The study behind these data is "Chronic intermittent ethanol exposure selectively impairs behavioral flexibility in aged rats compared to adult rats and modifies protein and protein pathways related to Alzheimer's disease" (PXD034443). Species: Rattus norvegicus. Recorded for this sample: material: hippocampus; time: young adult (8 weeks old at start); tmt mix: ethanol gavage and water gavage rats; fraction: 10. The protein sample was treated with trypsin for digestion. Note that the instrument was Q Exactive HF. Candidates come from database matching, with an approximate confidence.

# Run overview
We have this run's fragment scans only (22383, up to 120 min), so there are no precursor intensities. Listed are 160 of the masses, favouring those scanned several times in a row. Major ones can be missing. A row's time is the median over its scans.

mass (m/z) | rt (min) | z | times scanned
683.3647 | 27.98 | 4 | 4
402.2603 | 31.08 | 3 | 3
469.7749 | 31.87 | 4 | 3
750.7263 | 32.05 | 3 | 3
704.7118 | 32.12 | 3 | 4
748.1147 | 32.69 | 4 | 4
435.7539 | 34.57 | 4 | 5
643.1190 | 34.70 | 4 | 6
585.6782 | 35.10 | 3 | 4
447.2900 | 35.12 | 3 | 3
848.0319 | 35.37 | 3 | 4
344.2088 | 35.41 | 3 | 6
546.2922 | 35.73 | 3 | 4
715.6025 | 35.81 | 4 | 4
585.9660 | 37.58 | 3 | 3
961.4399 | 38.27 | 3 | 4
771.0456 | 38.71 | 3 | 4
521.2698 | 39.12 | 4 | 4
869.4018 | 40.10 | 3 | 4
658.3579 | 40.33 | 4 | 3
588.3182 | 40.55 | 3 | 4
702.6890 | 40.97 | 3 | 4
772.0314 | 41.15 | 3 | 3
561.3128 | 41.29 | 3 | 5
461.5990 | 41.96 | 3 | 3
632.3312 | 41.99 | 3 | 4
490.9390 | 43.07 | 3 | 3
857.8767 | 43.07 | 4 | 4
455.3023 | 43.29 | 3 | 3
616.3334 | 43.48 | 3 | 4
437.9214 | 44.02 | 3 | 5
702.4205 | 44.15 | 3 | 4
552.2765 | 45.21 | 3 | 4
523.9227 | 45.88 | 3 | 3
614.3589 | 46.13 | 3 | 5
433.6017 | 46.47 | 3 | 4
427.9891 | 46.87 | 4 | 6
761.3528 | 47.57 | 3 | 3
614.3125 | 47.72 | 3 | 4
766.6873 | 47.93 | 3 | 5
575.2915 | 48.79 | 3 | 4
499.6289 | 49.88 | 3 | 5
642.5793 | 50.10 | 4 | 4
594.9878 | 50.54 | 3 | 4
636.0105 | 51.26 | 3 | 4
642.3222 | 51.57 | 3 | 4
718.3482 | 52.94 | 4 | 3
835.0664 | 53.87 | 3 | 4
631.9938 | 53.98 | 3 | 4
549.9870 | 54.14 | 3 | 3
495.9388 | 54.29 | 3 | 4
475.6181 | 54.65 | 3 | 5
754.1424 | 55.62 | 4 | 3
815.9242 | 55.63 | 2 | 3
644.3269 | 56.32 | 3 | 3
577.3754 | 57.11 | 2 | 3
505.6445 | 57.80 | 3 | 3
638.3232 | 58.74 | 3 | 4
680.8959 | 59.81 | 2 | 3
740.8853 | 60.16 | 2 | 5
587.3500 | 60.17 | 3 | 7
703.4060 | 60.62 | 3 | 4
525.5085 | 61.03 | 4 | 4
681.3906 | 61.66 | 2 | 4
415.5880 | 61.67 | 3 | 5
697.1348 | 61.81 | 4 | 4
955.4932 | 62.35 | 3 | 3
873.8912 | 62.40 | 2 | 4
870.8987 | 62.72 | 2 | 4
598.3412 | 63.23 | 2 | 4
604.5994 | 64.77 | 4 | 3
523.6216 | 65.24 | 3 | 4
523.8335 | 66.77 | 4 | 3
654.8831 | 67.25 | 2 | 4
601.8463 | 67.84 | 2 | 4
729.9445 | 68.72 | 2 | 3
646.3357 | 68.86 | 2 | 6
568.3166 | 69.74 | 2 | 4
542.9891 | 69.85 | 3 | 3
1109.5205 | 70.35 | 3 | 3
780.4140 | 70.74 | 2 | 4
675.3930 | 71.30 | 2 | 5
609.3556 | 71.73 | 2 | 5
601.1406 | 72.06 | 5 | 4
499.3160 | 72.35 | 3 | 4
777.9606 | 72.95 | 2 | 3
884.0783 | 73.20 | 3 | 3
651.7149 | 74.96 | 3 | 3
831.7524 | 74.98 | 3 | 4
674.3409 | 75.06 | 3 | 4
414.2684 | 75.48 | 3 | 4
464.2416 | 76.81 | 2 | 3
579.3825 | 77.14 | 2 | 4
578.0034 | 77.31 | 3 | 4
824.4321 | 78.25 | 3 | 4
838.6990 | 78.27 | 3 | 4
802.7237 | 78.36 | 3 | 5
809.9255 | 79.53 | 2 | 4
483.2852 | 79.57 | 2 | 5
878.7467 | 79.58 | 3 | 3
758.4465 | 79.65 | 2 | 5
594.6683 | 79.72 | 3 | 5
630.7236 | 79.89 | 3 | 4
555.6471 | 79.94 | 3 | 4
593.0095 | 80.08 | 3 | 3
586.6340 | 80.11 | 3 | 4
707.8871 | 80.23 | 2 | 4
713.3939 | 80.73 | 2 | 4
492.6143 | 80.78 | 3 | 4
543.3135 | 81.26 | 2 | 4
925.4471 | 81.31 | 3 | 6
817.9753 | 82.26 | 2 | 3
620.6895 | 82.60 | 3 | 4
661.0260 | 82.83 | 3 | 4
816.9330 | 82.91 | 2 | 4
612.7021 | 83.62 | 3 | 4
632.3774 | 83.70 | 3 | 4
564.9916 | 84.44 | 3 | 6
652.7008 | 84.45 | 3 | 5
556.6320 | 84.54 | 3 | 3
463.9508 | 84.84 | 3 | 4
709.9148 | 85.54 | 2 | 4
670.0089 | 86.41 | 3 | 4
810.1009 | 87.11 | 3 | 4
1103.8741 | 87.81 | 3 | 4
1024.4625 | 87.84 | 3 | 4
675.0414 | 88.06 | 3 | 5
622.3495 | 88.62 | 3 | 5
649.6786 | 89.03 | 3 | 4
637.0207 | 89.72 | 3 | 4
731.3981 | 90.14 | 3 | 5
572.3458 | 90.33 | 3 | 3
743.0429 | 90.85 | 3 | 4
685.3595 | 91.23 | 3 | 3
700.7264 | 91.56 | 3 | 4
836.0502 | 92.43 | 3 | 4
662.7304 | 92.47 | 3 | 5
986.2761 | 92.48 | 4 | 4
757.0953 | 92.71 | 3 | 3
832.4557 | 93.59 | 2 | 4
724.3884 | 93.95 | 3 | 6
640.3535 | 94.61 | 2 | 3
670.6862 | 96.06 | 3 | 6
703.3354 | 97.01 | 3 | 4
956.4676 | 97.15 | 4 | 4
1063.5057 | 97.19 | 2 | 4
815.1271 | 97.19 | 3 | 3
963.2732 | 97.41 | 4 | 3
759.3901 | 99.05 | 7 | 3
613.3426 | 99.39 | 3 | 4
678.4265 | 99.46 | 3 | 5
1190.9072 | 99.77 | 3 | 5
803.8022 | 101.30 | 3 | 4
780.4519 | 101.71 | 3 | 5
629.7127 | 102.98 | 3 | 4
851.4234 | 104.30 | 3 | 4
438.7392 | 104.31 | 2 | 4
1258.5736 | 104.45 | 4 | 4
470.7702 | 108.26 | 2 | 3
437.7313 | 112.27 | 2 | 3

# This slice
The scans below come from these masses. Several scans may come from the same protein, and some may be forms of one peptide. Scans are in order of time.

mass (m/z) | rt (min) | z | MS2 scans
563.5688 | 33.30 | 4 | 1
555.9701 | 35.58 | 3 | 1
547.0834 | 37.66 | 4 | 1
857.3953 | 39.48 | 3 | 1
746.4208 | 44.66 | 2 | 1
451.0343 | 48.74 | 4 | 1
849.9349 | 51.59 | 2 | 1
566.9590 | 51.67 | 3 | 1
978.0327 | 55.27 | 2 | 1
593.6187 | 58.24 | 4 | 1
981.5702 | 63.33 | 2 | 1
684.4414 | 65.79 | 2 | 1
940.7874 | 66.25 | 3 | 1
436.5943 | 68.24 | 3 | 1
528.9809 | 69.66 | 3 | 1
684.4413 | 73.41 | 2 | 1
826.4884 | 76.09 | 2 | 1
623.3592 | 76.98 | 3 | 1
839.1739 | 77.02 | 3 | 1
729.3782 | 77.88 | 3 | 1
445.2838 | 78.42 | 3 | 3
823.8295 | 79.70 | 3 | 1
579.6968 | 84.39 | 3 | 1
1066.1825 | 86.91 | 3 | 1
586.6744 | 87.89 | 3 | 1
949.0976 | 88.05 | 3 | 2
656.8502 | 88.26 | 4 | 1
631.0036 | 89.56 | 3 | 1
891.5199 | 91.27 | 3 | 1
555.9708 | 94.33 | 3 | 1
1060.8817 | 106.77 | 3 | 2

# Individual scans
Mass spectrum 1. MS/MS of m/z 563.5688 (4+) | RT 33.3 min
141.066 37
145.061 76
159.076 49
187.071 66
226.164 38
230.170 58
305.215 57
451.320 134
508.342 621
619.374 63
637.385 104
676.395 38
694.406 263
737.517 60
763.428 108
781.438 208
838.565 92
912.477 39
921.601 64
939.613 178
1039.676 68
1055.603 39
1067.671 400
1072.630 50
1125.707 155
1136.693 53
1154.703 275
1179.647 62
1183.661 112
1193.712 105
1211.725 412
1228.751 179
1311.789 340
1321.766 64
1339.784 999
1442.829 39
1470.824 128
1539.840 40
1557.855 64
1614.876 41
Candidate sequences:
- [TMTpro]-K[TMTpro]TTQSGQMSGEGK[TMTpro] [99%]
Protein: Cleavage and polyadenylation specificity factor subunit 6 (Cpsf6, A6IGS9)
Ions assigned: 451.320 y1 | 226.164 y1(2+) | 508.342 y2 | 637.385 y3 | 694.406 y4 | 781.438 y5 | 912.477 y6 | 737.517 b1 | 838.565 b2 | 939.613 b3 | 1067.671 b4 | 1154.703 b5 | 1211.725 b6 | 1339.784 b7 | 1470.824 b8 | 1557.855 b9 | 1614.876 b10 | 619.374 y3-H2O | 676.395 y4-H2O | 763.428 y5-H2O | 921.601 b3-H2O | 1136.693 b5-H2O | 1193.712 b6-H2O | 1321.766 b7-H2O | 1539.840 b9-H2O | 1039.676 a4 | 1311.789 a7 | 1442.829 a8 | 145.061 internal SG | 159.076 internal GE-CO | 187.071 internal GE | 305.215 cleaved tag

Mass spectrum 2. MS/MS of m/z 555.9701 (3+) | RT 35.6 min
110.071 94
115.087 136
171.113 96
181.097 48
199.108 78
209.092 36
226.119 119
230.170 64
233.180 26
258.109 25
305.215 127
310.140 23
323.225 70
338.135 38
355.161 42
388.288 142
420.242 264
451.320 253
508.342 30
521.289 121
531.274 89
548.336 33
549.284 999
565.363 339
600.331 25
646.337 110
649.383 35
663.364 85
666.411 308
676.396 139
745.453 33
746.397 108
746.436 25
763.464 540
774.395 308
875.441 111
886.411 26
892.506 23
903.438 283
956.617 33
Candidate sequences:
- [TMTpro]-DEPQEPTNK[TMTpro] [99%]
Protein: Nucleoprotein TPR (Tpr, F1MA98)
Ions assigned: 451.320 y1 | 565.363 y2 | 666.411 y3 | 763.464 y4 | 892.506 y5 | 420.242 b1 | 549.284 b2 | 646.337 b3 | 774.395 b4 | 903.438 b5 | 548.336 y2-NH3 | 649.383 y3-NH3 | 745.453 y4-H2O | 746.436 y4-NH3 | 531.274 b2-H2O | 886.411 b5-NH3 | 521.289 a2 | 746.397 a4 | 875.441 a5 | 171.113 internal PT-CO | 181.097 internal PT-H2O | 199.108 internal PT | 226.119 internal PQ | 258.109 internal QE | 355.161 internal EPQ | 305.215 cleaved tag

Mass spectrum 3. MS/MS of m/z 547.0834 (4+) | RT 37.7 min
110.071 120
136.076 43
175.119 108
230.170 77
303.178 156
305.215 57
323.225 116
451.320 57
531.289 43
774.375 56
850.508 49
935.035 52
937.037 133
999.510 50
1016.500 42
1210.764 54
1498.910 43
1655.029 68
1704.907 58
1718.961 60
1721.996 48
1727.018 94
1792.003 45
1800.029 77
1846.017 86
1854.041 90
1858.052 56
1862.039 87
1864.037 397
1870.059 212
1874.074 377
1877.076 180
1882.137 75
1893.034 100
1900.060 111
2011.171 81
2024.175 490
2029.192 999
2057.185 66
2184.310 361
Candidate sequences:
- [TMTpro]-K[TMTpro]K[TMTpro]LENEVEQR [90%]
Protein: Nucleoprotein TPR (Tpr, F1MA98)
Ions assigned: 175.119 y1 | 303.178 y2 | 531.289 y4 | 774.375 y6 | 1016.500 y8 | 1655.029 b6 | 305.215 cleaved tag

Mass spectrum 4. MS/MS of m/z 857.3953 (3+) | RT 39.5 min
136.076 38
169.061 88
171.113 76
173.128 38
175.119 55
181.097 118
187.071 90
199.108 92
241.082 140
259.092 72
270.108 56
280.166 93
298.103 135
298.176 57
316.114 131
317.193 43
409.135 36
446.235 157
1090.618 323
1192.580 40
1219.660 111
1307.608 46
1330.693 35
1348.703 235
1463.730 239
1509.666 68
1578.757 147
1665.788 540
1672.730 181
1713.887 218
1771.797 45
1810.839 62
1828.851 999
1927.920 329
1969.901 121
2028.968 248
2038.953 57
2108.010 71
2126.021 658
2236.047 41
Candidate sequences:
- EGEEPTVYSDDEEPK[TMTpro]DEAAR [99%]
Protein: Membrane-associated progesterone receptor component 1 (Pgrmc1, P70580)
Ions assigned: 175.119 y1 | 317.193 y3 | 446.235 y4 | 1090.618 y7 | 1219.660 y8 | 1348.703 y9 | 1463.730 y10 | 1578.757 y11 | 1665.788 y12 | 1828.851 y13 | 1927.920 y14 | 2028.968 y15 | 2126.021 y16 | 187.071 b2 | 316.114 b3 | 1330.693 y9-H2O | 1810.839 y13-H2O | 2108.010 y16-H2O | 169.061 b2-H2O | 298.103 b3-H2O | 171.113 internal PT-CO | 181.097 internal PT-H2O | 199.108 internal PT | 241.082 internal EE-H2O | 259.092 internal EE | 280.166 internal PTV-H2O | 298.176 internal PTV | 136.076 immonium Y

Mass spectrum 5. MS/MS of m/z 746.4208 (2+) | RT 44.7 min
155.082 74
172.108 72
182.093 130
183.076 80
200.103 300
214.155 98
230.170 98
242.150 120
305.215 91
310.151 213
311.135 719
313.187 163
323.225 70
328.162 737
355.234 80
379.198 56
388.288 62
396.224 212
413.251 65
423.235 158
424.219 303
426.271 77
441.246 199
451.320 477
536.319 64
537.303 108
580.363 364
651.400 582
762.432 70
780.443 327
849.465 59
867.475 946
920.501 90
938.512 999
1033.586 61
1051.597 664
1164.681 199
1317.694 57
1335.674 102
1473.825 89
Candidate sequences:
- QAQILASEAEK[TMTpro] [99%]
Protein: Stomatin-like protein 2, mitochondrial (Stoml2, Q4FZT0)
Ions assigned: 451.320 y1 | 580.363 y2 | 651.400 y3 | 780.443 y4 | 867.475 y5 | 938.512 y6 | 1051.597 y7 | 1164.681 y8 | 200.103 b2 | 328.162 b3 | 441.246 b4 | 762.432 y4-H2O | 849.465 y5-H2O | 920.501 y6-H2O | 1033.586 y7-H2O | 182.093 b2-H2O | 183.076 b2-NH3 | 310.151 b3-H2O | 311.135 b3-NH3 | 423.235 b4-H2O | 424.219 b4-NH3 | 536.319 b5-H2O | 537.303 b5-NH3 | 172.108 a2 | 413.251 a4 | 214.155 internal QI-CO | 242.150 internal QI | 313.187 internal AQI | 355.234 internal QIL | 426.271 internal AQIL | 305.215 cleaved tag

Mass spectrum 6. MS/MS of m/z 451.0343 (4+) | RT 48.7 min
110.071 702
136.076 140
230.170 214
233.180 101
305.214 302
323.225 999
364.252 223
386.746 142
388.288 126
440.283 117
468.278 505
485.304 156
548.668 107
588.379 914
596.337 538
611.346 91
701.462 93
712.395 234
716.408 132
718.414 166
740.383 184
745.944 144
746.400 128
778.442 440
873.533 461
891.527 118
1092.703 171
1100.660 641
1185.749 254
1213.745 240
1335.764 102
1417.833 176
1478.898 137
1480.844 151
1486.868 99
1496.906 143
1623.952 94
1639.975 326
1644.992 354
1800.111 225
Candidate sequences: none found

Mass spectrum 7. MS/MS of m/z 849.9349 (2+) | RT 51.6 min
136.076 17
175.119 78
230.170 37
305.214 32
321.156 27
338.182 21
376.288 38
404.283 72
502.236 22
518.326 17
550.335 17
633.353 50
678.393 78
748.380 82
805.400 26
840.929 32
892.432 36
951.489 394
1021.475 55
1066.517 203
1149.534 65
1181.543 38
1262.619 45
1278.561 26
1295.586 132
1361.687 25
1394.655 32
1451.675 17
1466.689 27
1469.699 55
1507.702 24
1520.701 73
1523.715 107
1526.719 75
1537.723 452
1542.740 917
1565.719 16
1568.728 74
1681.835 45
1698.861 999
Candidate sequences:
- [TMTpro]-VNDDGSEQLVYR [99%]
Protein: Copine-7 (Cpne7, H1UBN0)
Ions assigned: 175.119 y1 | 338.182 y2 | 550.335 y4 | 678.393 y5 | 951.489 y8 | 1066.517 y9 | 1181.543 y10 | 1295.586 y11 | 404.283 b1 | 518.326 b2 | 633.353 b3 | 748.380 b4 | 805.400 b5 | 892.432 b6 | 1021.475 b7 | 1149.534 b8 | 1262.619 b9 | 1361.687 b10 | 321.156 y2-NH3 | 1278.561 y11-NH3 | 376.288 a1 | 840.929 prec-H2O(2+) | 1698.861 prec | 136.076 immonium Y | 305.214 cleaved tag

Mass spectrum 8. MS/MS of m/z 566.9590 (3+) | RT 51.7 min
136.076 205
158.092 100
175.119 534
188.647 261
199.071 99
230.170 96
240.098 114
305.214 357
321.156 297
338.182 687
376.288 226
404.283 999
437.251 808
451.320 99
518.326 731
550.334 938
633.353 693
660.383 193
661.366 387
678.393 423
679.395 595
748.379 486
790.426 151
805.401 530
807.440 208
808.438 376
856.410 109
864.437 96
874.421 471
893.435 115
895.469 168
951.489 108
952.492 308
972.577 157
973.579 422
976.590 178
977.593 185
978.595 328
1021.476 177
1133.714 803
The same neutral mass as scan 7, at another charge and at about the same time. Recurring here: that scan's b4, b5, b7, y1, y2, y4, y5 and y8.
Candidate sequences:
- [TMTpro]-VNDDGSEQLVYR [99%]
Protein: Copine-7 (Cpne7, H1UBN0)
Ions assigned: 175.119 y1 | 338.182 y2 | 437.251 y3 | 550.334 y4 | 678.393 y5 | 807.440 y6 | 951.489 y8 | 404.283 b1 | 518.326 b2 | 633.353 b3 | 748.379 b4 | 805.401 b5 | 1021.476 b7 | 158.092 y1-NH3 | 321.156 y2-NH3 | 661.366 y5-NH3 | 874.421 b6-H2O | 376.288 a1 | 136.076 immonium Y | 305.214 cleaved tag

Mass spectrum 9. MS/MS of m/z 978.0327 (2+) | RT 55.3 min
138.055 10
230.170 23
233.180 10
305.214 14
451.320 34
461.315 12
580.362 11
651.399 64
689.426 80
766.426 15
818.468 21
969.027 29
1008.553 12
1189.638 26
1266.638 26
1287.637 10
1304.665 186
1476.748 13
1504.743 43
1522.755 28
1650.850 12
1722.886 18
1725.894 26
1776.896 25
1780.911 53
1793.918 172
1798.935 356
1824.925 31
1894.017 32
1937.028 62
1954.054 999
Candidate sequences:
- [TMTpro]-RLDEELEDAEK[TMTpro] [99%]
Protein: 26S proteasome non-ATPase regulatory subunit 6 (Psmd6, Q6PCT9)
Ions assigned: 451.320 y1 | 580.362 y2 | 651.399 y3 | 766.426 y4 | 1008.553 y6 | 1266.638 y8 | 461.315 b1 | 689.426 b3 | 818.468 b4 | 1189.638 b7 | 1304.665 b8 | 1504.743 b10 | 1476.748 y10-H2O | 1287.637 b8-NH3 | 969.027 prec-H2O(2+) | 305.214 cleaved tag

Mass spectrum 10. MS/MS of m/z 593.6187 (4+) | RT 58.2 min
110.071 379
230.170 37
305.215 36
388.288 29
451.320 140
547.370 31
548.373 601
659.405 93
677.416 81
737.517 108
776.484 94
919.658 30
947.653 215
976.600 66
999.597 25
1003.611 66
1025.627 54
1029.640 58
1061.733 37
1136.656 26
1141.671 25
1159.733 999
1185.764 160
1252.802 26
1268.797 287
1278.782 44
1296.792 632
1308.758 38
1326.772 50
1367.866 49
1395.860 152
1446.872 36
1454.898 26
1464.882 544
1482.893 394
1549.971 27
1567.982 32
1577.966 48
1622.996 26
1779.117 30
Candidate sequences:
- [TMTpro]-K[TMTpro]PLPDHVSIVEPK[TMTpro] [99%]
Protein: Small ribosomal subunit protein uS3 (Rps3, P62909)
Ions assigned: 451.320 y1 | 548.373 y2 | 677.416 y3 | 776.484 y4 | 976.600 y6 | 737.517 b1 | 947.653 b3 | 1159.733 b5 | 1296.792 b6 | 1395.860 b7 | 1482.893 b8 | 659.405 y3-H2O | 1278.782 b6-H2O | 1464.882 b8-H2O | 1577.966 b9-H2O | 919.658 a3 | 1268.797 a6 | 1367.866 a7 | 1454.898 a8 | 110.071 immonium H | 305.215 cleaved tag

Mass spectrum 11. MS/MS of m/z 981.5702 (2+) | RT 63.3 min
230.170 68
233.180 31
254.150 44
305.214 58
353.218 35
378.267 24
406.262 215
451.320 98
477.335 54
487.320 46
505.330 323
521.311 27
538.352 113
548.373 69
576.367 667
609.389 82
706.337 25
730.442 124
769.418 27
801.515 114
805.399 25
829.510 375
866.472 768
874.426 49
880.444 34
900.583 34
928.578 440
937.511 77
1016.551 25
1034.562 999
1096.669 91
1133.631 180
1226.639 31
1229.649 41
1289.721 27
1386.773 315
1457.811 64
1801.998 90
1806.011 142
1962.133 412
Candidate sequences:
- [TMTpro]-TVAPGVVPAPC[Carbamidomethyl]ASK[TMTpro] [99%]
Protein: Copine-7 (Cpne7, H1UBN0)
Ions assigned: 451.320 y1 | 538.352 y2 | 609.389 y3 | 769.418 y4 | 866.472 y5 | 937.511 y6 | 1034.562 y7 | 1133.631 y8 | 1289.721 y10 | 1386.773 y11 | 1457.811 y12 | 406.262 b1 | 505.330 b2 | 576.367 b3 | 730.442 b5 | 829.510 b6 | 928.578 b7 | 1096.669 b9 | 1016.551 y7-H2O | 487.320 b2-H2O | 378.267 a1 | 477.335 a2 | 548.373 a3 | 801.515 a6 | 900.583 a7 | 1962.133 prec | 254.150 internal PGV | 353.218 internal PGVV | 521.311 internal PGVVPA | 305.214 cleaved tag

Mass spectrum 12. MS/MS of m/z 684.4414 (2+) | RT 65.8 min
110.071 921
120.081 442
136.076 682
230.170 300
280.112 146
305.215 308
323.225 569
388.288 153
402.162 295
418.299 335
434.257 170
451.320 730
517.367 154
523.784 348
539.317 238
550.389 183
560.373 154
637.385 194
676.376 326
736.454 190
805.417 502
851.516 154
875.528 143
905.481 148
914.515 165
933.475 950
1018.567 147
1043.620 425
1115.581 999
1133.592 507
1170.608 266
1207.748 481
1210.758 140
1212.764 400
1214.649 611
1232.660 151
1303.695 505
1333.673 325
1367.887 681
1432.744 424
Candidate sequences:
- [TMTpro]-LVAESLK[TMTpro] [45%]
- [TMTpro]-LVSAELK[TMTpro] [40%]
More than one sequence is compatible with the scan.
Protein: Anoctamin (Ano10, A0ABK0LE79), if the peptide is right
Ions assigned (top candidate): 451.320 y1 | 851.516 y5 | 418.299 b1 | 517.367 b2 | 305.215 cleaved tag

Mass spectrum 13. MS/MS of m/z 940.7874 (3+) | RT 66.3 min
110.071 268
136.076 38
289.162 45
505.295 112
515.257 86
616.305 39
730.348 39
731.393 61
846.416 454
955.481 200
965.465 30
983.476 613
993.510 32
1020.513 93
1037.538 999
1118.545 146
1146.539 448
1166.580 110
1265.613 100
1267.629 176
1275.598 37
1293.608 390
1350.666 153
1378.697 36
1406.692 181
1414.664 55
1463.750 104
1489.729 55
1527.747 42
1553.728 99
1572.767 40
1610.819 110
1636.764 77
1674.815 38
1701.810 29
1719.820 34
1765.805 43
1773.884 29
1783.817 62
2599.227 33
Candidate sequences:
- [TMTpro]-AEPEDHYFLM[Oxidation]TEPPLNTPENR [99%]
Protein: Actin related protein 3B (Actr3b, A0ABK0M016)
Ions assigned: 289.162 y2 | 515.257 y4 | 616.305 y5 | 730.348 y6 | 1037.538 y9 | 1166.580 y10 | 1267.629 y11 | 1414.664 y12 | 1527.747 y13 | 1674.815 y14 | 505.295 b2 | 731.393 b4 | 846.416 b5 | 983.476 b6 | 1146.539 b7 | 1293.608 b8 | 1406.692 b9 | 1553.728 b10 | 1783.817 b12 | 1020.513 y9-NH3 | 1350.666 y12-CH4SO | 1463.750 y13-CH4SO | 1610.819 y14-CH4SO | 1773.884 y15-CH4SO | 965.465 b6-H2O | 1275.598 b8-H2O | 1489.729 b10-CH4SO | 1636.764 b11-H2O | 1719.820 b12-CH4SO | 1765.805 b12-H2O | 955.481 a6 | 1118.545 a7 | 1265.613 a8 | 1378.697 a9 | 110.071 immonium H | 136.076 immonium Y

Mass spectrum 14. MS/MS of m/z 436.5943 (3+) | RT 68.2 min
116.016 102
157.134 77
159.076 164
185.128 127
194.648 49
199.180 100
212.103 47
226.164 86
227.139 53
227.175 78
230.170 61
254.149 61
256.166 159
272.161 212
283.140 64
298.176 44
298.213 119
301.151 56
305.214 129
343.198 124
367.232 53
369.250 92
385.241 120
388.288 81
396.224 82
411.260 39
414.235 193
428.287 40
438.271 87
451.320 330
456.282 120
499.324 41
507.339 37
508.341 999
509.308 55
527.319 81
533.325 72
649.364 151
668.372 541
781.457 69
Candidate sequences:
- SALIAALC[Carbamidomethyl]GK[TMTpro] [99%]
Protein: Immunity-related GTPase Q (Irgq, A0ABK0M2S5)
Ions assigned: 451.320 y1 | 226.164 y1(2+) | 508.341 y2 | 668.372 y3 | 781.457 y4 | 159.076 b2 | 272.161 b3 | 385.241 b4 | 456.282 b5 | 527.319 b6 | 254.149 b3-H2O | 367.232 b4-H2O | 438.271 b5-H2O | 509.308 b6-H2O | 428.287 a5 | 499.324 a6 | 157.134 internal AL-CO | 185.128 internal AL | 199.180 internal LI-CO | 227.175 internal LI | 256.166 internal IAA | 298.213 internal ALI | 369.250 internal ALIA | 305.214 cleaved tag

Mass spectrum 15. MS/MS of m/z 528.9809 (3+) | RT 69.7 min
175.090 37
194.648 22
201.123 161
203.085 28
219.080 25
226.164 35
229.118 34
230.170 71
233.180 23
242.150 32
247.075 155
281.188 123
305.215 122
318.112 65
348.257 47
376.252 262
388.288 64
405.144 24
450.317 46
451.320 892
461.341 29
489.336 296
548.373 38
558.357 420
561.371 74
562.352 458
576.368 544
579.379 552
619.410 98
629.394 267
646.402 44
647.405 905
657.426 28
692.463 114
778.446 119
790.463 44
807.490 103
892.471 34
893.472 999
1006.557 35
Candidate sequences:
- [TMTpro]-ALSAMDLQK[TMTpro] [99%]
Protein: Charged multivesicular body protein 1A (Chmp1a, A0A8I6GLB8)
Ions assigned: 451.320 y1 | 226.164 y1(2+) | 579.379 y2 | 692.463 y3 | 807.490 y4 | 376.252 b1 | 489.336 b2 | 576.368 b3 | 647.405 b4 | 778.446 b5 | 893.472 b6 | 1006.557 b7 | 561.371 y2-H2O | 562.352 y2-NH3 | 790.463 y4-NH3 | 558.357 b3-H2O | 629.394 b4-H2O | 348.257 a1 | 461.341 a2 | 548.373 a3 | 619.410 a4 | 175.090 internal AM-CO | 201.123 internal LS | 203.085 internal AM | 219.080 internal MD-CO | 229.118 internal DL | 242.150 internal LQ | 247.075 internal MD | 318.112 internal AMD | 405.144 internal SAMD | 305.215 cleaved tag

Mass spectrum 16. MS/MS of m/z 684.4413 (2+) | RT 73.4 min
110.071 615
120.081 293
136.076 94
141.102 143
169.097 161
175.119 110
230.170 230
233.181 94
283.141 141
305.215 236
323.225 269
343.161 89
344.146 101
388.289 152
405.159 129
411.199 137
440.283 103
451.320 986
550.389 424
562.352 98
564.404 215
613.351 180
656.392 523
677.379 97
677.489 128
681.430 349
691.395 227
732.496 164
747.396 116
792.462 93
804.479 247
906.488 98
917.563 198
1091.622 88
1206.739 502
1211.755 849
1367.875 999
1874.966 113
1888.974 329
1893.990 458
Candidate sequences:
- [TMTpro]-SGLELLK[TMTpro] [55%]
- [TMTpro]-GSIEILK[TMTpro] [40%]
More than one sequence is compatible with the scan.
Protein: Sister chromatid cohesion protein PDS5 homolog A (Pds5a, A4L9P7), if the peptide is right
Ions assigned (top candidate): 451.320 y1 | 564.404 y2 | 677.489 y3 | 562.352 b3 | 691.395 b4 | 804.479 b5 | 917.563 b6 | 1367.875 prec | 305.215 cleaved tag

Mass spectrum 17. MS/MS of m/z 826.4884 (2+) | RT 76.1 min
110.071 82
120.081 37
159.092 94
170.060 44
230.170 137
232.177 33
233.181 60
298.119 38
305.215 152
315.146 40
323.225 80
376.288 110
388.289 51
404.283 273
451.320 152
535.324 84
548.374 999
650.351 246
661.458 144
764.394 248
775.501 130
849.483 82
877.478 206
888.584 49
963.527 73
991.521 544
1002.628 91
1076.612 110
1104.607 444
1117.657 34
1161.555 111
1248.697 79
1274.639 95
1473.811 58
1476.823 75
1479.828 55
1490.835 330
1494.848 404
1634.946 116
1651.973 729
Candidate sequences:
- [TMTpro]-VMDNLNLPK[TMTpro] [90%]
Ions assigned: 451.320 y1 | 548.374 y2 | 661.458 y3 | 775.501 y4 | 888.584 y5 | 1002.628 y6 | 1117.657 y7 | 1248.697 y8 | 404.283 b1 | 535.324 b2 | 650.351 b3 | 764.394 b4 | 877.478 b5 | 991.521 b6 | 1104.607 b7 | 376.288 a1 | 849.483 a5 | 963.527 a6 | 1076.612 a7 | 1651.973 prec | 305.215 cleaved tag

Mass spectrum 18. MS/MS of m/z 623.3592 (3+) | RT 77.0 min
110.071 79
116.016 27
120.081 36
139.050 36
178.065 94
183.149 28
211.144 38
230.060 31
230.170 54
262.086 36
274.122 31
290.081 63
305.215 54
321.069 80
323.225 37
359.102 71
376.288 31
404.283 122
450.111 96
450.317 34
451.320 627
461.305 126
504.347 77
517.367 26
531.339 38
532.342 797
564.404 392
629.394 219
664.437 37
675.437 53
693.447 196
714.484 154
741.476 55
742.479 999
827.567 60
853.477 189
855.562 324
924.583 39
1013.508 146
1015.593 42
Candidate sequences:
- [TMTpro]-VGAPLIC[Carbamidomethyl]C[Carbamidomethyl]EIK[TMTpro] [99%]
Protein: Long-chain-fatty-acid--CoA ligase 4 (Acsl4, O35547)
Ions assigned: 451.320 y1 | 564.404 y2 | 693.447 y3 | 853.477 y4 | 1013.508 y5 | 404.283 b1 | 461.305 b2 | 532.342 b3 | 629.394 b4 | 742.479 b5 | 855.562 b6 | 1015.593 b7 | 675.437 y3-H2O | 376.288 a1 | 504.347 a3 | 714.484 a5 | 827.567 a6 | 183.149 internal PL-CO | 211.144 internal PL | 262.086 internal C[Carbamidomethyl]E-CO | 274.122 internal IC[Carbamidomethyl] | 290.081 internal C[Carbamidomethyl]E | 321.069 internal C[Carbamidomethyl]C[Carbamidomethyl] | 450.111 internal C[Carbamidomethyl]C[Carbamidomethyl]E | 305.215 cleaved tag

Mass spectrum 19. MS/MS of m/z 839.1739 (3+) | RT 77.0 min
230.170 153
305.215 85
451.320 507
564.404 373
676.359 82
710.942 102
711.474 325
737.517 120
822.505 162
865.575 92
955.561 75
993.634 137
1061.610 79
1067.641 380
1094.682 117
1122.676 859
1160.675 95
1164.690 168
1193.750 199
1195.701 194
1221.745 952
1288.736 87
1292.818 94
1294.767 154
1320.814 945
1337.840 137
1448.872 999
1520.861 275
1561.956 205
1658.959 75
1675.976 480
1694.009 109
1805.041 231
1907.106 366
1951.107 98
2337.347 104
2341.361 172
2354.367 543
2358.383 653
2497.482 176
Candidate sequences:
- [TMTpro]-K[TMTpro]QQEVVQIDQFLK[TMTpro] [99%]
Protein: F-box protein 41 (Fbxo41, A0A0G2K9A9)
Ions assigned: 451.320 y1 | 564.404 y2 | 711.474 y3 | 1067.641 y6 | 1195.701 y7 | 1294.767 y8 | 737.517 b1 | 865.575 b2 | 993.634 b3 | 1122.676 b4 | 1221.745 b5 | 1320.814 b6 | 1448.872 b7 | 1561.956 b8 | 1805.041 b10 | 822.505 y4-NH3 | 1658.959 b9-H2O | 1094.682 a4 | 1193.750 a5 | 1292.818 a6 | 305.215 cleaved tag

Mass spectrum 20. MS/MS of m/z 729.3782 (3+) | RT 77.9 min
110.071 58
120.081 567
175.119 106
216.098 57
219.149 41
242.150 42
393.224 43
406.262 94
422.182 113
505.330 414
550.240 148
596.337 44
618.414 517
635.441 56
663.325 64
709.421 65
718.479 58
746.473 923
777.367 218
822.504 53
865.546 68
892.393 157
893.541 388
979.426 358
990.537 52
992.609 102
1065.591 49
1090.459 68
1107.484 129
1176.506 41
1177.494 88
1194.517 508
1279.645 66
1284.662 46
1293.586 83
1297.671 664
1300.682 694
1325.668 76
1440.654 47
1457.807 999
Candidate sequences:
- [TMTpro]-TVLQFVSQSDNIQSC[Carbamidomethyl]R [99%]
Protein: RIKEN cDNA D430041D05 gene like (G2, A0A8I6GJS5)
Ions assigned: 175.119 y1 | 422.182 y3 | 550.240 y4 | 663.325 y5 | 777.367 y6 | 892.393 y7 | 979.426 y8 | 1107.484 y9 | 1194.517 y10 | 1293.586 y11 | 1440.654 y12 | 406.262 b1 | 505.330 b2 | 618.414 b3 | 746.473 b4 | 893.541 b5 | 992.609 b6 | 1090.459 y9-NH3 | 1176.506 y10-H2O | 1177.494 y10-NH3 | 718.479 a4 | 865.546 a5 | 216.098 internal SQ | 242.150 internal LQ | 120.081 immonium F

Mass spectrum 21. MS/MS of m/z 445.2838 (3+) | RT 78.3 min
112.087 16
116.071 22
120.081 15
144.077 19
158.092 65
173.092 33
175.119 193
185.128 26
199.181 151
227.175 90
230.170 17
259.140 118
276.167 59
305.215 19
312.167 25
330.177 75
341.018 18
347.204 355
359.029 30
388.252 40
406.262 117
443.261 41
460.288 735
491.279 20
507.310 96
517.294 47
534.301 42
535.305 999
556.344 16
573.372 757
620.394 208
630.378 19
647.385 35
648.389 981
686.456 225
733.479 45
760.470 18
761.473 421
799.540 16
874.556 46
Candidate sequences:
- [TMTpro]-TEIIILATR [99%]
Protein: Small ribosomal subunit protein uS3 (Rps3, P62909)
Ions assigned: 175.119 y1 | 276.167 y2 | 347.204 y3 | 460.288 y4 | 573.372 y5 | 686.456 y6 | 799.540 y7 | 406.262 b1 | 535.305 b2 | 648.389 b3 | 761.473 b4 | 874.556 b5 | 158.092 y1-NH3 | 259.140 y2-NH3 | 330.177 y3-NH3 | 443.261 y4-NH3 | 556.344 y5-NH3 | 517.294 b2-H2O | 630.378 b3-H2O | 507.310 a2 | 620.394 a3 | 733.479 a4 | 173.092 internal AT | 185.128 internal LA | 199.181 internal II-CO | 227.175 internal II | 112.087 immonium R-NH3 | 305.215 cleaved tag

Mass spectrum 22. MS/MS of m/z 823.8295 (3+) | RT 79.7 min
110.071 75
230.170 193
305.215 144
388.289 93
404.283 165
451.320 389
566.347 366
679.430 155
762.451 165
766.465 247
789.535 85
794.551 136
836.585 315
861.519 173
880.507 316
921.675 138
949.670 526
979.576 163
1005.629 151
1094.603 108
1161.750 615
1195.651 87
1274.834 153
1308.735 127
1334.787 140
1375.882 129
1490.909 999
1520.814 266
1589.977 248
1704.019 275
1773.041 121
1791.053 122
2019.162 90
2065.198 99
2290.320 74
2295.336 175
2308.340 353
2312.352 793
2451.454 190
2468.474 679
Candidate sequences:
- [TMTpro]-VK[TMTpro]IPDLTDVNSIDK[TMTpro] [99%]
Protein: Gamma-aminobutyric acid receptor subunit beta-1 (Gabrb1, P15431)
Ions assigned: 451.320 y1 | 566.347 y2 | 679.430 y3 | 766.465 y4 | 880.507 y5 | 979.576 y6 | 1094.603 y7 | 1195.651 y8 | 1308.735 y9 | 1520.814 y11 | 404.283 b1 | 836.585 b2 | 949.670 b3 | 1161.750 b5 | 1274.834 b6 | 1375.882 b7 | 1490.909 b8 | 1589.977 b9 | 1704.019 b10 | 1791.053 b11 | 2019.162 b13 | 1773.041 b11-H2O | 921.675 a3 | 305.215 cleaved tag

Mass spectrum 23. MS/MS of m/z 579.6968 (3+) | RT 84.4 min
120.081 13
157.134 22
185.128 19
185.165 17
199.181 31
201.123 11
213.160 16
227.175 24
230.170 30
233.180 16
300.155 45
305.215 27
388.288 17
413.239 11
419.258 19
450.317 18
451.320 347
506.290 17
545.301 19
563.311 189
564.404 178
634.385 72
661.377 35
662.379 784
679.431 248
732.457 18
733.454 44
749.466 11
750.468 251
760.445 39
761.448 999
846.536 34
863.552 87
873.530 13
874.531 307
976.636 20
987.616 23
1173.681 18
Candidate sequences:
- [TMTpro]-NSGVVILADLK[TMTpro] [99%]
Protein: Copine-7 (Cpne7, H1UBN0)
Ions assigned: 451.320 y1 | 564.404 y2 | 679.431 y3 | 750.468 y4 | 863.552 y5 | 976.636 y6 | 419.258 b1 | 506.290 b2 | 563.311 b3 | 662.379 b4 | 761.448 b5 | 874.531 b6 | 987.616 b7 | 1173.681 b9 | 732.457 y4-H2O | 545.301 b3-H2O | 634.385 a4 | 733.454 a5 | 846.536 a6 | 157.134 internal LA-CO | 185.128 internal LA | 185.165 internal VI-CO | 199.181 internal IL-CO | 213.160 internal VI | 227.175 internal IL | 300.155 internal LAD | 413.239 internal ILAD | 305.215 cleaved tag

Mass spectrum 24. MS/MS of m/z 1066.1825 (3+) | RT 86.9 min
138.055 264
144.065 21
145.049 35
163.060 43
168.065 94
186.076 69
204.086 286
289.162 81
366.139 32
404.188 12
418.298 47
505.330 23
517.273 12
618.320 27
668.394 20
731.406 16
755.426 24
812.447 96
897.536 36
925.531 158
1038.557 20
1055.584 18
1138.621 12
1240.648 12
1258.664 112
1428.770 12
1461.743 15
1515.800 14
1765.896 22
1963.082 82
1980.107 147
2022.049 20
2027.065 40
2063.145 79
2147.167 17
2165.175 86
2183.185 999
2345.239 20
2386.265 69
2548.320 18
Candidate sequences:
- [TMTpro]-LSYSGIPLN[Glycan:HexNAc2Hex5]LTLDNR [90%]
Protein: Gamma-aminobutyric acid receptor subunit beta-1 (Gabrb1, P15431)
Ions assigned: 289.162 y2 | 404.188 y3 | 517.273 y4 | 618.320 y5 | 731.406 y6 | 1055.584 y9 | 418.298 b1 | 505.330 b2 | 668.394 b3 | 755.426 b4 | 812.447 b5 | 925.531 b6 | 1038.557 y9-NH3 | 897.536 a6 | 138.055 ox HexNAc fragment | 144.065 ox HexNAc fragment | 168.065 ox HexNAc-2H2O | 186.076 ox HexNAc-H2O | 204.086 ox HexNAc | 366.139 ox HexHexNAc | 1980.107 Y0 | 2183.185 Y1 | 2386.265 Y2 | 2548.320 Y3

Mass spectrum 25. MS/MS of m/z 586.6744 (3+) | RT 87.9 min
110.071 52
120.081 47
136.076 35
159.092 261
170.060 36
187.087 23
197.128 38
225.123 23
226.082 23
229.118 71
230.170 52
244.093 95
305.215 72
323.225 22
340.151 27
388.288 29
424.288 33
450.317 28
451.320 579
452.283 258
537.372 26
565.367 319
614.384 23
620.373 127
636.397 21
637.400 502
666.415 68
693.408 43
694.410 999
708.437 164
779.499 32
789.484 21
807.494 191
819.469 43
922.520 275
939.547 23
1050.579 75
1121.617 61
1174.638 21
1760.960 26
Candidate sequences:
- [TMTpro]-FIEIDQAWK[TMTpro] [99%]
Protein: DnaJ homolog subfamily C member 24 (Dnajc24, F1M2S2)
Ions assigned: 451.320 y1 | 637.400 y2 | 708.437 y3 | 452.283 b1 | 565.367 b2 | 694.410 b3 | 807.494 b4 | 922.520 b5 | 1050.579 b6 | 1121.617 b7 | 620.373 y2-NH3 | 819.469 y4-NH3 | 789.484 b4-H2O | 424.288 a1 | 537.372 a2 | 666.415 a3 | 779.499 a4 | 229.118 internal ID | 244.093 internal DQ | 120.081 immonium F | 159.092 immonium W | 305.215 cleaved tag

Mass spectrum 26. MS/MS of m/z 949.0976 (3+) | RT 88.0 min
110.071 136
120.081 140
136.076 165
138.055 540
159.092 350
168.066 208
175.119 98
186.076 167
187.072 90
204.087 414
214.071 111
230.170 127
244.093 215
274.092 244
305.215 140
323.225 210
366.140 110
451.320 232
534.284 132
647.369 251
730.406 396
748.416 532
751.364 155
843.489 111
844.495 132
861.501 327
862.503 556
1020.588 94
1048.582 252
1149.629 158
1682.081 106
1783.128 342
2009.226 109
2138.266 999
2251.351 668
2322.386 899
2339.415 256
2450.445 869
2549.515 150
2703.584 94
Candidate sequences:
- [TMTpro]-AEDMPGPAFEGYEAMELAC[Carbamidomethyl]PAER [60%]
Protein: Kelch domain-containing protein 2 (Klhdc2, Q3KRE6), if the peptide is right
Ions assigned: 175.119 y1 | 751.364 b4 | 120.081 immonium F | 136.076 immonium Y | 305.215 cleaved tag

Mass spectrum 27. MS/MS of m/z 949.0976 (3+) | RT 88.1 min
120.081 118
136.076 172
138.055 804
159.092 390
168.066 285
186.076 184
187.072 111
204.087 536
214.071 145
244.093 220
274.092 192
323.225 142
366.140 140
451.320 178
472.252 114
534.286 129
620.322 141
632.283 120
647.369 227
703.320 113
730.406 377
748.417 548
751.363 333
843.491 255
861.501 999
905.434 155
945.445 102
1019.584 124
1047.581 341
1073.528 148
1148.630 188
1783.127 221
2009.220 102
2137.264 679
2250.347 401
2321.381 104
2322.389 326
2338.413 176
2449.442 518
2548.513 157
Candidate sequences:
- [TMTpro]-AEDMPGPAFEGYEAMELAC[Carbamidomethyl]PAER [90%]
Protein: Kelch domain-containing protein 2 (Klhdc2, Q3KRE6)
Ions assigned: 472.252 y4 | 632.283 y5 | 703.320 y6 | 945.445 y8 | 620.322 b3 | 751.363 b4 | 905.434 b6 | 1073.528 b8 | 120.081 immonium F | 136.076 immonium Y

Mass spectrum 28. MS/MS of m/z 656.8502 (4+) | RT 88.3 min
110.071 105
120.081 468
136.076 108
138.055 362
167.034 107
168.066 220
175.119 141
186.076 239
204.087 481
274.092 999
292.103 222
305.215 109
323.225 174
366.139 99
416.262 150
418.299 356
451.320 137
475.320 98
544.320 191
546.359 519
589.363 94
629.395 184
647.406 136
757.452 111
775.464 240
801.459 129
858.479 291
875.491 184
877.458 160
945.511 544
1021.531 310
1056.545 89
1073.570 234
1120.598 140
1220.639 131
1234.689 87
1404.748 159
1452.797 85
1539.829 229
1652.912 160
Candidate sequences:
- [TMTpro]-IQTQMDVVNAFQSGGSIQGALR [99%]
Protein: Calcium-transporting ATPase (Atp2b1, A6IG74)
Ions assigned: 175.119 y1 | 416.262 y4 | 544.320 y5 | 801.459 y8 | 858.479 y9 | 945.511 y10 | 1073.570 y11 | 1220.639 y12 | 418.299 b1 | 546.359 b2 | 647.406 b3 | 775.464 b4 | 1021.531 b6 | 1120.598 b7 | 1404.748 b10 | 1056.545 y11-NH3 | 629.395 b3-H2O | 757.452 b4-H2O | 120.081 immonium F | 305.215 cleaved tag

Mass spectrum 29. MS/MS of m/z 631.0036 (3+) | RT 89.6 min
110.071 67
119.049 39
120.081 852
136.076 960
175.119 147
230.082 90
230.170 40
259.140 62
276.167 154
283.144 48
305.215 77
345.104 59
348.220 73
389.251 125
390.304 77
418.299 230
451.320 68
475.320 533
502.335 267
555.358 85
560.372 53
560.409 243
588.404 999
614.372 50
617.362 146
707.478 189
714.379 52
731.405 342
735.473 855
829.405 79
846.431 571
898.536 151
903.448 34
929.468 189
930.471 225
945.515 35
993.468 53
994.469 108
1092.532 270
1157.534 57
Candidate sequences:
- [TMTpro]-IGLFYM[Oxidation]DNDLITR [99%]
Protein: 26S proteasome non-ATPase regulatory subunit 6 (Psmd6, Q6PCT9)
Ions assigned: 175.119 y1 | 276.167 y2 | 389.251 y3 | 502.335 y4 | 617.362 y5 | 731.405 y6 | 846.431 y7 | 993.468 y8 | 418.299 b1 | 475.320 b2 | 588.404 b3 | 735.473 b4 | 898.536 b5 | 259.140 y2-NH3 | 714.379 y6-NH3 | 829.405 y7-NH3 | 929.468 y8-CH4SO | 1092.532 y9-CH4SO | 390.304 a1 | 560.409 a3 | 707.478 a4 | 345.104 internal DND | 120.081 immonium F | 136.076 immonium Y | 305.215 cleaved tag

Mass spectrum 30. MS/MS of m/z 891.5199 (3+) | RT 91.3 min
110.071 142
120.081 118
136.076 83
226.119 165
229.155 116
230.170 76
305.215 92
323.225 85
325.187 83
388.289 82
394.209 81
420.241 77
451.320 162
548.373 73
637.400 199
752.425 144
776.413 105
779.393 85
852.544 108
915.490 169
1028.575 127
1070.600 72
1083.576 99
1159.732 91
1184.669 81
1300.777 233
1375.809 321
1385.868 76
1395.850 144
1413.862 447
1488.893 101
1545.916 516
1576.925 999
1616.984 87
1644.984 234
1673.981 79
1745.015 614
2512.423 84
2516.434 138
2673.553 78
Candidate sequences:
- [TMTpro]-DK[TMTpro]PPLTDLGVLYDWK[TMTpro] [99%]
Protein: DENN domain containing 4A (Dennd4a, D4A518)
Ions assigned: 451.320 y1 | 637.400 y2 | 752.425 y3 | 915.490 y4 | 1028.575 y5 | 1184.669 y7 | 420.241 b1 | 852.544 b2 | 1159.732 b5 | 1375.809 b7 | 1488.893 b8 | 1545.916 b9 | 1644.984 b10 | 1616.984 a10 | 136.076 immonium Y | 305.215 cleaved tag

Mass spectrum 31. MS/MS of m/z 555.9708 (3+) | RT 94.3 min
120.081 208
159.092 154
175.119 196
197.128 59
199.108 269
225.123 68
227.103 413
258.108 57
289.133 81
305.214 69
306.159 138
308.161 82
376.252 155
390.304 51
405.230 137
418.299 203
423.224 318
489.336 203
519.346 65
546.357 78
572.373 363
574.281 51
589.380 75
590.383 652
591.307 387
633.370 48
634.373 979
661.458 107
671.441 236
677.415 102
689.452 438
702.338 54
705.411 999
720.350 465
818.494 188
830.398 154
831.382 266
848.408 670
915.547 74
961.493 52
Candidate sequences:
- [TMTpro]-ITDAIQEWVMR [99%]
Protein: CTP synthase (Ctps1, A0ABK0L143)
Ions assigned: 175.119 y1 | 306.159 y2 | 405.230 y3 | 591.307 y4 | 720.350 y5 | 848.408 y6 | 961.493 y7 | 574.281 y9(2+) | 418.299 b1 | 519.346 b2 | 634.373 b3 | 705.411 b4 | 818.494 b5 | 289.133 y2-NH3 | 702.338 y5-H2O | 830.398 y6-H2O | 831.382 y6-NH3 | 390.304 a1 | 677.415 a4 | 258.108 internal QE | 159.092 immonium W | 305.214 cleaved tag

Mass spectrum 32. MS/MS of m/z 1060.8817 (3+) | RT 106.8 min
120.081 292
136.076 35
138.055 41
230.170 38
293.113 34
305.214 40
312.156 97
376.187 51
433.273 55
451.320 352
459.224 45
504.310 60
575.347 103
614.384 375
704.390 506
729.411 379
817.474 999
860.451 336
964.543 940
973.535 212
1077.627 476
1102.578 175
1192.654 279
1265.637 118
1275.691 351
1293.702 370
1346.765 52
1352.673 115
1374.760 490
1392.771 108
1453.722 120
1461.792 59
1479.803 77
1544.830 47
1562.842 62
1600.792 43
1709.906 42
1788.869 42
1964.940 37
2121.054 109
Candidate sequences:
- [TMTpro]-QAAELFLDTVSTFTSYELMDYK[TMTpro] [99%]
Protein: 26S proteasome non-ATPase regulatory subunit 6 (Psmd6, Q6PCT9)
Ions assigned: 451.320 y1 | 614.384 y2 | 729.411 y3 | 860.451 y4 | 973.535 y5 | 1102.578 y6 | 1265.637 y7 | 1352.673 y8 | 1453.722 y9 | 1600.792 y10 | 1788.869 y12 | 433.273 b1 | 504.310 b2 | 575.347 b3 | 704.390 b4 | 817.474 b5 | 964.543 b6 | 1077.627 b7 | 1192.654 b8 | 1293.702 b9 | 1392.771 b10 | 1479.803 b11 | 1275.691 b9-H2O | 1374.760 b10-H2O | 1461.792 b11-H2O | 1562.842 b12-H2O | 1709.906 b13-H2O | 293.113 internal YE | 376.187 internal FLD | 120.081 immonium F | 136.076 immonium Y | 305.214 cleaved tag

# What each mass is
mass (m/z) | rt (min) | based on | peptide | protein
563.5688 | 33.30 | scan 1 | [TMTpro]-K[TMTpro]TTQSGQMSGEGK[TMTpro] | Cpsf6
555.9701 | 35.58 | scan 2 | [TMTpro]-DEPQEPTNK[TMTpro] | Tpr
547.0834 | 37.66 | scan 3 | [TMTpro]-K[TMTpro]K[TMTpro]LENEVEQR | Tpr
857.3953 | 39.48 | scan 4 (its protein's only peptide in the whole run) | EGEEPTVYSDDEEPK[TMTpro]DEAAR | Pgrmc1 (rests on one peptide)
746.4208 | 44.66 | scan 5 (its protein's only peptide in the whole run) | QAQILASEAEK[TMTpro] | Stoml2 (rests on one peptide)
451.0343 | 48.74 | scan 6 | unknown | -
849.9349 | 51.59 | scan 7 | [TMTpro]-VNDDGSEQLVYR | Cpne7
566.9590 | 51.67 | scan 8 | [TMTpro]-VNDDGSEQLVYR | Cpne7
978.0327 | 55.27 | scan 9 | [TMTpro]-RLDEELEDAEK[TMTpro] | Psmd6
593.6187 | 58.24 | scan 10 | [TMTpro]-K[TMTpro]PLPDHVSIVEPK[TMTpro] | Rps3
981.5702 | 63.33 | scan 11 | [TMTpro]-TVAPGVVPAPC[Carbamidomethyl]ASK[TMTpro] | Cpne7
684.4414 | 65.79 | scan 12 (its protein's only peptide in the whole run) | [TMTpro]-LVAESLK[TMTpro] (only a guess) | Ano10, if the peptide is right (rests on one peptide)
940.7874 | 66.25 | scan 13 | [TMTpro]-AEPEDHYFLM[Oxidation]TEPPLNTPENR | Actr3b
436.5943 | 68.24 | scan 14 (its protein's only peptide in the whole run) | SALIAALC[Carbamidomethyl]GK[TMTpro] | Irgq (rests on one peptide)
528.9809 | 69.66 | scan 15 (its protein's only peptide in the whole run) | [TMTpro]-ALSAMDLQK[TMTpro] | Chmp1a (rests on one peptide)
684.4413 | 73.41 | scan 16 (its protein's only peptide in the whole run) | [TMTpro]-SGLELLK[TMTpro] (uncertain) | Pds5a, if the peptide is right (rests on one peptide)
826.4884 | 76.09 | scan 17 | [TMTpro]-VMDNLNLPK[TMTpro] | -
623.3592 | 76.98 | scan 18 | [TMTpro]-VGAPLIC[Carbamidomethyl]C[Carbamidomethyl]EIK[TMTpro] | Acsl4
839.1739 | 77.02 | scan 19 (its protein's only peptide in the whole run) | [TMTpro]-K[TMTpro]QQEVVQIDQFLK[TMTpro] | Fbxo41 (rests on one peptide)
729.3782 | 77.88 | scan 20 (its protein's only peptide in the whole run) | [TMTpro]-TVLQFVSQSDNIQSC[Carbamidomethyl]R | RIKEN cDNA D430041D05 gene like (A0A8I6GJS5) (rests on one peptide)
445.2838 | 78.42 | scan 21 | [TMTpro]-TEIIILATR | Rps3
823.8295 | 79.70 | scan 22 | [TMTpro]-VK[TMTpro]IPDLTDVNSIDK[TMTpro] | Gabrb1
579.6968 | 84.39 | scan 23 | [TMTpro]-NSGVVILADLK[TMTpro] | Cpne7
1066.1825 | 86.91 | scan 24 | [TMTpro]-LSYSGIPLN[Glycan:HexNAc2Hex5]LTLDNR | Gabrb1
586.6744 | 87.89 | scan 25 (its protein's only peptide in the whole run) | [TMTpro]-FIEIDQAWK[TMTpro] | Dnajc24 (rests on one peptide)
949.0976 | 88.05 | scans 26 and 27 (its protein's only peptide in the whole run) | [TMTpro]-AEDMPGPAFEGYEAMELAC[Carbamidomethyl]PAER | Klhdc2 (rests on one peptide)
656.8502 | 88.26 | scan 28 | [TMTpro]-IQTQMDVVNAFQSGGSIQGALR | Atp2b1
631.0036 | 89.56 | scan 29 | [TMTpro]-IGLFYM[Oxidation]DNDLITR | Psmd6
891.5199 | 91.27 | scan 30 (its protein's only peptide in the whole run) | [TMTpro]-DK[TMTpro]PPLTDLGVLYDWK[TMTpro] | Dennd4a (rests on one peptide)
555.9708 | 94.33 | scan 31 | [TMTpro]-ITDAIQEWVMR | Ctps1
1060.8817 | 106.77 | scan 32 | [TMTpro]-QAAELFLDTVSTFTSYELMDYK[TMTpro] | Psmd6

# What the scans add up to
- Scans 2 and 3: 2 peptides of Nucleoprotein TPR (Tpr, F1MA98). These scans cover residues 853-862 and 1628-1636 of its 2360 residues.
- Scans 7, 8, 11 and 23: 3 peptides of Copine-7 (Cpne7, H1UBN0). These scans cover residues 8-21, 182-193 and 277-287 of its 556 residues.
- Scans 9, 29 and 32: 3 peptides of 26S proteasome non-ATPase regulatory subunit 6 (Psmd6, Q6PCT9). These scans cover residues 83-93, 147-159 and 196-217 of its 389 residues.
- Scans 10 and 21: 2 peptides of Small ribosomal subunit protein uS3 (Rps3, P62909). These scans cover residues 46-54 and 202-214 of its 243 residues.
- Scans 22 and 24: 2 peptides of Gamma-aminobutyric acid receptor subunit beta-1 (Gabrb1, P15431). These scans cover residues 97-111 and 438-451 of its 474 residues.